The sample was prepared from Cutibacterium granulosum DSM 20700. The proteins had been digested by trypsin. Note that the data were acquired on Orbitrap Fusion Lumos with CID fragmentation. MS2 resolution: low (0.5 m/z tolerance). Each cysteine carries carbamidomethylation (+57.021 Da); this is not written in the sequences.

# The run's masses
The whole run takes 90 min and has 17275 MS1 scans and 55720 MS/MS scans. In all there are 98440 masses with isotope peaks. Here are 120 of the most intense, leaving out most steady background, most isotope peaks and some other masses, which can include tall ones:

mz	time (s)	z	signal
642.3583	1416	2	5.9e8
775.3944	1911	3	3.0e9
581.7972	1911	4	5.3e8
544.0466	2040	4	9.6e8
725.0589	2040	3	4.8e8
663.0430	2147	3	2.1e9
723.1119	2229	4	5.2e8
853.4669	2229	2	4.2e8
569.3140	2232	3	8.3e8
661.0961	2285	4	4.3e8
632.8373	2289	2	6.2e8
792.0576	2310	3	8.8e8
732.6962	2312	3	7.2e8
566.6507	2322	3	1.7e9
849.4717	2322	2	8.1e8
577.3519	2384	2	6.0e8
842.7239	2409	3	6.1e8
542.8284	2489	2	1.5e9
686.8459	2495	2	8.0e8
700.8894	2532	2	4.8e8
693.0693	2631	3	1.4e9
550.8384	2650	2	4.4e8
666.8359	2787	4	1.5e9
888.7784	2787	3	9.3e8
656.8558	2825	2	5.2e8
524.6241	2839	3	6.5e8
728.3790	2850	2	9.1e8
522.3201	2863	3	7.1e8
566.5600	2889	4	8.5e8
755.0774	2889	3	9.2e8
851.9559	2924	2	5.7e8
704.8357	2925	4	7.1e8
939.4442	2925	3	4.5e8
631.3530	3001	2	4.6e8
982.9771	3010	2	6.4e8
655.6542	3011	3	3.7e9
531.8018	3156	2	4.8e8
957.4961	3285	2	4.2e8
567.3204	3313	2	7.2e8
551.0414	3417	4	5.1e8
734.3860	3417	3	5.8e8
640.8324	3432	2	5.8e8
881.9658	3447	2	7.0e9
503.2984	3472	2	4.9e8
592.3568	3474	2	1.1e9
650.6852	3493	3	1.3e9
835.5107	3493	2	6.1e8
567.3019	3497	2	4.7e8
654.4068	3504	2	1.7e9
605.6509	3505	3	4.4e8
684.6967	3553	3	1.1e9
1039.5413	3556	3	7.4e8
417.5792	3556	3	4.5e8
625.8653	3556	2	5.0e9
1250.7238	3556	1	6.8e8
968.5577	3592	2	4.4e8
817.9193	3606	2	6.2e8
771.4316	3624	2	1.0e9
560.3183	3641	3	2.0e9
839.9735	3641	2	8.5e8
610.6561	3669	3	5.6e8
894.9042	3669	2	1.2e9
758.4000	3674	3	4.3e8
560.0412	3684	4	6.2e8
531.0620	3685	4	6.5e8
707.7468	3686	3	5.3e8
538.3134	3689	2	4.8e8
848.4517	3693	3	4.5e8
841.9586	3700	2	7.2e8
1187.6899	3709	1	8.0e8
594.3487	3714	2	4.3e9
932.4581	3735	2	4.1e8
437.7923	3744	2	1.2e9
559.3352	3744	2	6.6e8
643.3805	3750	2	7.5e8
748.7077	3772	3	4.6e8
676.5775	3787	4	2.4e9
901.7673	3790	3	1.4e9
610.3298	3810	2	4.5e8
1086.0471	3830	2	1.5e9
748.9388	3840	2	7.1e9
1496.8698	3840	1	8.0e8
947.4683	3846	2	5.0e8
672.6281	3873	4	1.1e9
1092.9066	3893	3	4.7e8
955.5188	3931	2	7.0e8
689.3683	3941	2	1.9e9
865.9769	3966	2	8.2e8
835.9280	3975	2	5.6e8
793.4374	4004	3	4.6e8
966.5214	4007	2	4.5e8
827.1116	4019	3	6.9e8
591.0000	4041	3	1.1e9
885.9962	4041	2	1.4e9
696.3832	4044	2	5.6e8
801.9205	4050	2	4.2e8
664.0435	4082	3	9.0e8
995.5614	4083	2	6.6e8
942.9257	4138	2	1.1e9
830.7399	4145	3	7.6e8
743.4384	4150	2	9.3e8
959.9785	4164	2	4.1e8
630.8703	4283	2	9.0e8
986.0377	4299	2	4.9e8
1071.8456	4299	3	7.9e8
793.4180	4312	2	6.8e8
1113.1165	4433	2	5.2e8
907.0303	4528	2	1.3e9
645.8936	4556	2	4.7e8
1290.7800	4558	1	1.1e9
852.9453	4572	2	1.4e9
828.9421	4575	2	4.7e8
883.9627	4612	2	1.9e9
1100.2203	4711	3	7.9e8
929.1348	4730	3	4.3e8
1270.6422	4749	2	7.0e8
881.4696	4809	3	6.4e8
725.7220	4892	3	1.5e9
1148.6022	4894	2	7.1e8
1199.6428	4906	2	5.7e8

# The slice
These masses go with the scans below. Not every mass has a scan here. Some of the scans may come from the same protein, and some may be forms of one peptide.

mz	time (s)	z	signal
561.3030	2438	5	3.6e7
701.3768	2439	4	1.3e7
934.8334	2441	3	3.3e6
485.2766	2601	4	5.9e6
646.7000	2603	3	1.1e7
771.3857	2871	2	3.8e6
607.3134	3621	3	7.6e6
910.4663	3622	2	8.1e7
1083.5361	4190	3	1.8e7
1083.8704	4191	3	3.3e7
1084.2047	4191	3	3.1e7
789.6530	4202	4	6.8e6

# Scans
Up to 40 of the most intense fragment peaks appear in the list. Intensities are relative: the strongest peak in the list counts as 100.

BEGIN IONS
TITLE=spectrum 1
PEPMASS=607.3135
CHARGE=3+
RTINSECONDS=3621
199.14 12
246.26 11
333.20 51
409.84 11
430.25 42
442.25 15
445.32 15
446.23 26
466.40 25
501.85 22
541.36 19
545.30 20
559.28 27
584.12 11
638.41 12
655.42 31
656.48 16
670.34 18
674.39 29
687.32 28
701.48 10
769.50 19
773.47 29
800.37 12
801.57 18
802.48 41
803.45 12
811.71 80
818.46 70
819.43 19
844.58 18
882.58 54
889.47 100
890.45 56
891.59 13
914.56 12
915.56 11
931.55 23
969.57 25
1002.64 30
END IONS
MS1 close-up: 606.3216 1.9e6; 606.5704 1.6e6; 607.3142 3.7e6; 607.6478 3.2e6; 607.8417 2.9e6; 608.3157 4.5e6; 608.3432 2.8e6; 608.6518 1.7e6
Peptide matches: {"VVSLANAYISDQEPWK": "99%"}
Source protein: Methionine--tRNA ligase (metG, U1EWJ4)
Peak labels: {"y(7)": 889.47, "y(14)^2": 811.71, "b(8)": 818.46, "y(7) isotope": 890.45, "y(2)": 333.20, "y(3)": 430.25, "y(6)": 802.48, "b(7)": 655.42, "y(8)": 1002.64, "y(5)": 687.32, "y(4)": 559.28, "b(9)^2": 466.40, "b(9)": 931.55, "y(8)^2": 501.85, "b(8) isotope": 819.43, "y(5)-NH3": 670.34, "b(7) isotope": 656.48, "y(7)^2": 445.32, "y(6) isotope": 803.45, "b(7)-NH3": 638.41, "b(9)-NH3": 914.56, "b(2)": 199.14, "b(8)^2": 409.84}

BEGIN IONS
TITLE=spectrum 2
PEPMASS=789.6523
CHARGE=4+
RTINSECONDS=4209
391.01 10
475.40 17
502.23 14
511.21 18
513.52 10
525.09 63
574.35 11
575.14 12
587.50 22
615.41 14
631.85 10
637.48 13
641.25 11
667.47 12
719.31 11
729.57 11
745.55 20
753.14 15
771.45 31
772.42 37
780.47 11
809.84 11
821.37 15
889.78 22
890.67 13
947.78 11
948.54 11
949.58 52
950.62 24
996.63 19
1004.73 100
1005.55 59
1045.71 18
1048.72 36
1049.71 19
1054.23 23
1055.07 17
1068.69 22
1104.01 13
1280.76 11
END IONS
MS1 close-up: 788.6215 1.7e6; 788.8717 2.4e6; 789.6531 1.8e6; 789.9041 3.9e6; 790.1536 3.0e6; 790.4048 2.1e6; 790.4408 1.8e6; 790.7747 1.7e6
Peptide matches: {"STVLHVALQVVNDCNTMFTPFLPHSAQK via the M+1 peak": "50%", "STVLHVALQVVN(+0.98)DCNTMFTPFLPHSAQK": "35%", "STVLHVALQVVNDCN(+0.98)TMFTPFLPHSAQK": "5%"}
Source protein: Methionine--tRNA ligase (metG, U1EWJ4)
Peak labels (top candidate): {"y(17)^2": 1004.73, "b(10)^2": 525.09, "b(9)": 949.58, "b(10)": 1048.72, "b(9) isotope": 950.62, "y(18)^2": 1054.23, "y(15)^2": 889.78, "b(10) isotope": 1049.71, "b(9)^2": 475.40, "b(8)": 821.37, "y(13)^2": 753.14, "y(19)^2": 1104.01, "b(6)": 637.48, "y(6)": 667.47, "y(7)": 780.47, "b(11)^2": 574.35, "y(14)^2": 809.84, "y(16)^2": 947.78, "y(7)^2": 391.01}

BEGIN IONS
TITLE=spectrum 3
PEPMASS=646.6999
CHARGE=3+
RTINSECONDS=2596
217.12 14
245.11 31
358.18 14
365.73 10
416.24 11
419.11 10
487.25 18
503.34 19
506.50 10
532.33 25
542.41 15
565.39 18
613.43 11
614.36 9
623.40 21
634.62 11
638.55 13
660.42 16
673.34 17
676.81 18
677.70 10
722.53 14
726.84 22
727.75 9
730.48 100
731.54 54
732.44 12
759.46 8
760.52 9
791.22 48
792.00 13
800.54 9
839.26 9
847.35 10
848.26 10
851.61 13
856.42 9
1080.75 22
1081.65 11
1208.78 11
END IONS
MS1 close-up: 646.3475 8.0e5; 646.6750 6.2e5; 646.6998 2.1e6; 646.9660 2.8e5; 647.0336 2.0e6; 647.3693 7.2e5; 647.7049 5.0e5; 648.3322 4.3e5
Peptide matches: {"DEIEVGRPLAKPTPIFR": "90%"}
Source protein: Methionine--tRNA ligase (metG, U1EWJ4)
Peak labels: {"y(6)": 730.48, "y(6) isotope": 731.54, "y(14)^2": 791.22, "b(2)": 245.11, "y(4)": 532.33, "y(13)^2": 726.84, "b(10)": 1080.75, "b(4)": 487.25, "y(12)^2": 676.81, "y(15)^3": 565.39, "a(2)": 217.12, "b(3)": 358.18, "b(10) isotope": 1081.65, "b(11)": 1208.78, "y(6)^2": 365.73}

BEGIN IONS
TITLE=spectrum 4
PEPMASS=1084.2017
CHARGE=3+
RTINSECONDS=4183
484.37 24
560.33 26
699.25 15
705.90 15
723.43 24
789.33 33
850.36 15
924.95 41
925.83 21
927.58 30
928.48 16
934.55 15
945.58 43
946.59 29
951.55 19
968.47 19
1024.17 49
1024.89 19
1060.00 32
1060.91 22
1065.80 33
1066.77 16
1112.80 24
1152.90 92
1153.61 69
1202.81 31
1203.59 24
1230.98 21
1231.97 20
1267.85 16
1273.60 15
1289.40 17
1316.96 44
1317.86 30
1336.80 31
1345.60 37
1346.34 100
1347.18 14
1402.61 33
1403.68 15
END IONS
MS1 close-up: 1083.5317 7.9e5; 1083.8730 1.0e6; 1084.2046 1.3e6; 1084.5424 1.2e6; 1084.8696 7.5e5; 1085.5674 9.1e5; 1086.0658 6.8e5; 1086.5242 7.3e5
Peptide matches: {"VFEALGGDGVWAAQ(+0.98)PELVEVDDGGDTHPVLR via the M+1 peak": "85%", "VFEALGGDGVWAAQPELVEVDDGGDTHPVLR via the M+2 peak": "5%"}
Source protein: Methionine--tRNA ligase (metG, U1EWJ4)
Peak labels (top candidate): {"y(21)^2": 1152.90, "y(25)^2": 1316.96, "b(10)": 945.58, "y(17)^2": 924.95, "y(26)^2": 1345.60, "b(8)": 789.33, "b(14) or y(27)^2": 1402.61, "y(20)^2": 1060.00, "y(22)^2": 1202.81, "b(10)-H2O": 927.58, "b(10) isotope": 946.59, "b(5)": 560.33, "y(4)": 484.37, "y(23)^2": 1230.98, "y(9)": 951.55, "y(19)^2": 1024.89, "b(10)-H2O isotope": 928.48, "y(9)-NH3": 934.55, "b(13)": 1273.60}

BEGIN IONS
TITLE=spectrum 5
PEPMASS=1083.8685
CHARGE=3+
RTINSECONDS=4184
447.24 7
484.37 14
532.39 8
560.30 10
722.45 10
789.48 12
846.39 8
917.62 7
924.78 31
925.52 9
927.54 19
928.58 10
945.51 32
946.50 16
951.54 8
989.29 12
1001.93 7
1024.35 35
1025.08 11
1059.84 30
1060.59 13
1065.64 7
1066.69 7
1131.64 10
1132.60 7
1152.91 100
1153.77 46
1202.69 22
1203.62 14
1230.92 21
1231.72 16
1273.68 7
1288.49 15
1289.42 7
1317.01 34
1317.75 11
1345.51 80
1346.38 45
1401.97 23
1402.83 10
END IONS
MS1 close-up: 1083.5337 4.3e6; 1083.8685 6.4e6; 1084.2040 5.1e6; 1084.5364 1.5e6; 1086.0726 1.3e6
Peptide matches: {"VFEALGGDGVWAAQ(+0.98)PELVEVDDGGDTHPVLR": "80%", "VFEALGGDGVWAAQPELVEVDDGGDTHPVLR via the M+1 peak": "5%"}
Source protein: Methionine--tRNA ligase (metG, U1EWJ4)
Peak labels (top candidate): {"y(21)^2": 1152.91, "y(26)^2": 1345.51, "y(19)^2": 1024.35, "y(25)^2": 1317.01, "b(10)": 945.51, "y(17)^2": 924.78, "y(20)^2": 1059.84, "b(12) or y(22)^2": 1202.69, "y(23)^2": 1230.92, "b(10)-H2O": 927.54, "b(10) isotope": 946.50, "y(24)^2": 1288.49, "y(4)": 484.37, "y(18)^2": 989.29, "b(8)": 789.48, "b(5)": 560.30, "b(10)-H2O isotope": 928.58, "b(11)": 1131.64, "y(6)": 722.45, "y(9)": 951.54, "a(5)": 532.39, "b(9)": 846.39, "b(4)": 447.24, "y(10)": 1066.69, "a(10)": 917.62, "b(11) isotope": 1132.60, "b(13)": 1273.68, "y(29)^3": 1001.93}

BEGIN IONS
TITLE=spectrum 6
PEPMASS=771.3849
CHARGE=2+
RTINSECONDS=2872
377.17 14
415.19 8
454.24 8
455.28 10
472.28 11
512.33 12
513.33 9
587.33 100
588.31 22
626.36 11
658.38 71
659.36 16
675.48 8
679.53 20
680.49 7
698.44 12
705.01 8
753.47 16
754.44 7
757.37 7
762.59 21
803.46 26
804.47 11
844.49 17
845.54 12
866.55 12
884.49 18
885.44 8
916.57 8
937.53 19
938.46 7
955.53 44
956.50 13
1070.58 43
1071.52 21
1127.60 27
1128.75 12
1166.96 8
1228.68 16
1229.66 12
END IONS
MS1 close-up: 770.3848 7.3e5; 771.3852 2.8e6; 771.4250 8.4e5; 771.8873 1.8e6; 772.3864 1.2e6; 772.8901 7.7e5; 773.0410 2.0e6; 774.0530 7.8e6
Peptide matches: {"LAETGPEWAPISRD": "99%"}
Source protein: Methionine--tRNA ligase (metG, U1EWJ4)
Peak labels: {"y(5)": 587.33, "y(6)": 658.38, "b(9)": 955.53, "y(9)": 1070.58, "y(10)": 1127.60, "y(5) isotope": 588.31, "p-H2O^2": 762.59, "y(9) isotope": 1071.52, "y(12)^2": 679.53, "b(9)-H2O": 937.53, "b(8)": 884.49, "y(7)": 844.49, "y(6) isotope": 659.36, "y(11)": 1228.68, "y(3)": 377.17, "y(10) isotope": 1128.75, "b(7)": 698.44, "b(8)-H2O": 866.55, "y(11) isotope": 1229.66, "b(5)": 472.28, "b(5)-NH3": 455.28, "b(5)-H2O": 454.24, "b(13)^2": 705.01, "b(4)": 415.19, "b(8) isotope": 885.44, "b(9)-H2O isotope": 938.46}

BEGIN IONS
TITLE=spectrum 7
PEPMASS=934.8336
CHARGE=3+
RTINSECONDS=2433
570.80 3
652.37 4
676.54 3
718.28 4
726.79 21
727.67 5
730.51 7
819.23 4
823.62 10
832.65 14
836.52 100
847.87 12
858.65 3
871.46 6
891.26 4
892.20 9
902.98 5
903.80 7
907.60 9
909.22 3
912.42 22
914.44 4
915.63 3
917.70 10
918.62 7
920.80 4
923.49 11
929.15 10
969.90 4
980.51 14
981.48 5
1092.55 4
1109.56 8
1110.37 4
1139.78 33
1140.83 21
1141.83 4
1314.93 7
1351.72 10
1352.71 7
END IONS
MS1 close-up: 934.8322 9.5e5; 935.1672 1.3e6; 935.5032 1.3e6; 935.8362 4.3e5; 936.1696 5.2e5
Relative to scan 3, the neutral mass is about 864.40 Da heavier. Shared peaks include that scan's y(6) and y(13)^2. Moved by the same mass: scan 3's b(2) to 1109.56 (b(9) here), b(4) to 1351.72 (b(11) here).
Peptide matches: {"EQAHWGRDEIEVGRPLAKPTPIFR": "90%"}
Source protein: Methionine--tRNA ligase (metG, U1EWJ4)
Peak labels: {"y(10)": 1139.78, "y(16)^2": 912.42, "y(10) isotope": 1140.83, "y(13)^2": 726.79, "b(8)": 980.51, "b(14)^2": 832.65, "y(15)^2": 847.87, "b(14)-H2O^2": 823.62, "b(11)": 1351.72, "y(23)^3": 892.20, "b(9)": 1109.56, "b(23)^2": 1314.93, "b(11) isotope": 1352.71, "y(6)": 730.51, "b(8) isotope": 981.48, "b(9) isotope": 1110.37, "y(17)^2": 969.90, "b(5)": 652.37, "b(9)-NH3": 1092.55, "y(7)": 858.65, "b(11)^2": 676.54}

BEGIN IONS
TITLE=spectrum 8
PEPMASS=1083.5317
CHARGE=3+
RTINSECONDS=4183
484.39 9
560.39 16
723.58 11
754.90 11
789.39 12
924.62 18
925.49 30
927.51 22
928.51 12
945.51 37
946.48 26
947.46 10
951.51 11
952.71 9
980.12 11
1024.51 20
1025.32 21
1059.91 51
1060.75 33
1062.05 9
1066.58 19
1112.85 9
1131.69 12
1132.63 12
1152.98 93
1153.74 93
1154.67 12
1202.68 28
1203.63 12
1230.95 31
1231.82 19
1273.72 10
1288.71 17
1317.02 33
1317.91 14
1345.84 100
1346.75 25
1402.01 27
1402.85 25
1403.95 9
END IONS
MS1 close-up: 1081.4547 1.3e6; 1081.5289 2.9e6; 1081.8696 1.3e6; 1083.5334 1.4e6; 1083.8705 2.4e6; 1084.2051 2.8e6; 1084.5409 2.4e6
Peptide matches: {"VFEALGGDGVWAAQPELVEVDDGGDTHPVLR": "90%"}
Source protein: Methionine--tRNA ligase (metG, U1EWJ4)
Peak labels: {"y(21)^2": 1152.98, "y(20)^2": 1059.91, "b(10)": 945.51, "y(25)^2": 1317.02, "y(23)^2": 1230.95, "b(12)": 1202.68, "y(27)^2": 1402.01, "b(10) isotope": 946.48, "b(10)-H2O": 927.51, "y(10)": 1066.58, "y(17)^2": 924.62, "b(5)": 560.39, "b(12) isotope": 1203.63, "b(10)-H2O isotope": 928.51, "b(8)": 789.39, "b(11)": 1131.69, "y(9)": 951.51, "y(14)^2": 754.90, "b(13)": 1273.72, "y(4)": 484.39}

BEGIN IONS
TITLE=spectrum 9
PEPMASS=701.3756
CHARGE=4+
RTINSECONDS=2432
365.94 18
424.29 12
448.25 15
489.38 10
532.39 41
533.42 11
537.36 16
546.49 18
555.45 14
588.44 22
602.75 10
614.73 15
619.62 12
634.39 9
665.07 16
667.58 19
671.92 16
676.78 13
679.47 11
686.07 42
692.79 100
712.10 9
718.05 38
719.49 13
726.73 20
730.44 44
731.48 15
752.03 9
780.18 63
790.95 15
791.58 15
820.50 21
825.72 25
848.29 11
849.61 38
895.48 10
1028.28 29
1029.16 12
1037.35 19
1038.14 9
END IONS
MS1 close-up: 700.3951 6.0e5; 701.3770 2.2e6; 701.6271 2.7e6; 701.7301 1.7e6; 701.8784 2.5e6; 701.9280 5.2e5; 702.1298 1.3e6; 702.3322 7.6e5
Against scan 3, the neutral mass is about 864.40 Da heavier. Recurring here: that scan's y(4), y(6), y(6)^2, y(13)^2 and y(14)^2.
Peptide matches: {"EQAHWGRDEIEVGRPLAKPTPIFR": "90%"}
Source protein: Methionine--tRNA ligase (metG, U1EWJ4)
Peak labels: {"y(20)^3": 780.18, "y(6)": 730.44, "y(4)": 532.39, "y(22)^3": 849.61, "b(18)-H2O^2": 1028.28, "y(21)^3": 825.72, "y(13)^2": 726.73, "b(18)^2": 1037.35, "y(6)^2": 365.94, "y(6) isotope": 731.48, "b(4)-H2O": 448.25, "y(14)^2": 790.95, "b(9)^2 or b(14)^3": 555.45, "y(12)^2 or b(11)^2": 676.78, "y(4) isotope": 533.42}

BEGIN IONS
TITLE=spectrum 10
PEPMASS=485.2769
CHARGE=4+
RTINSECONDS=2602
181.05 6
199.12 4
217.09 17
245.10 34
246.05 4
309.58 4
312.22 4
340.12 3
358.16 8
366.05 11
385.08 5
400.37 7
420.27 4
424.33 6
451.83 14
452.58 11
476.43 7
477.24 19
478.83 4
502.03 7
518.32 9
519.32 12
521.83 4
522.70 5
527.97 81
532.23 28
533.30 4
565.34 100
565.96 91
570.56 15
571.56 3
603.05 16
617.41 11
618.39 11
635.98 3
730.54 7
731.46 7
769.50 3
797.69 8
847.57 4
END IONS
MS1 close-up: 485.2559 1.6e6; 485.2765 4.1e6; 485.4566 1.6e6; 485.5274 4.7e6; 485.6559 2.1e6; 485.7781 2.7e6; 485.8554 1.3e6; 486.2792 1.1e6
Same neutral mass as scan 3, in a different charge state and at about the same time. The peaks in common include scan 3's b(2), b(3), y(4), y(6), y(6)^2 and y(15)^3.
Peptide matches: {"DEIEVGRPLAKPTPIFR": "99%"}
Source protein: Methionine--tRNA ligase (metG, U1EWJ4)
Peak labels: {"y(15)^3": 565.34, "y(14)^3": 527.97, "b(2)": 245.10, "y(4)": 532.23, "a(2)": 217.09, "y(10)^2": 570.56, "y(12)^3": 451.83, "y(6)^2": 366.05, "b(3)": 358.16, "b(7)^2": 400.37, "y(6)": 730.54, "y(15)^2": 847.57, "y(4) isotope": 533.30, "b(3)-H2O": 340.12}

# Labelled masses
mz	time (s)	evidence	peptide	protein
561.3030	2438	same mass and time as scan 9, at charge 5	EQAHWGRDEIEVGRPLAKPTPIFR	metG
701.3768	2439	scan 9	EQAHWGRDEIEVGRPLAKPTPIFR	metG
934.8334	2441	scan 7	EQAHWGRDEIEVGRPLAKPTPIFR	metG
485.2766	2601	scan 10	DEIEVGRPLAKPTPIFR	metG
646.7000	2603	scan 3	DEIEVGRPLAKPTPIFR	metG
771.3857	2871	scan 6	LAETGPEWAPISRD	metG
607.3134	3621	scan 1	VVSLANAYISDQEPWK	metG
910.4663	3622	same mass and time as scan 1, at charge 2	VVSLANAYISDQEPWK	metG
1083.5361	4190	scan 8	VFEALGGDGVWAAQPELVEVDDGGDTHPVLR	metG
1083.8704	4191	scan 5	VFEALGGDGVWAAQ(+0.98)PELVEVDDGGDTHPVLR (uncertain)	metG
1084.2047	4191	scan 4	VFEALGGDGVWAAQ(+0.98)PELVEVDDGGDTHPVLR via the M+1 peak	metG
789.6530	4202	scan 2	STVLHVALQVVNDCNTMFTPFLPHSAQK via the M+1 peak (uncertain)	metG

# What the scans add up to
- Scans 1, 2, 3, 4, 5, 6, 7, 8, 9 and 10: 6 peptides of Methionine--tRNA ligase (metG, U1EWJ4). These scans cover residues 466-481, 490-548, 554-577 and 583-596 of its 596 residues.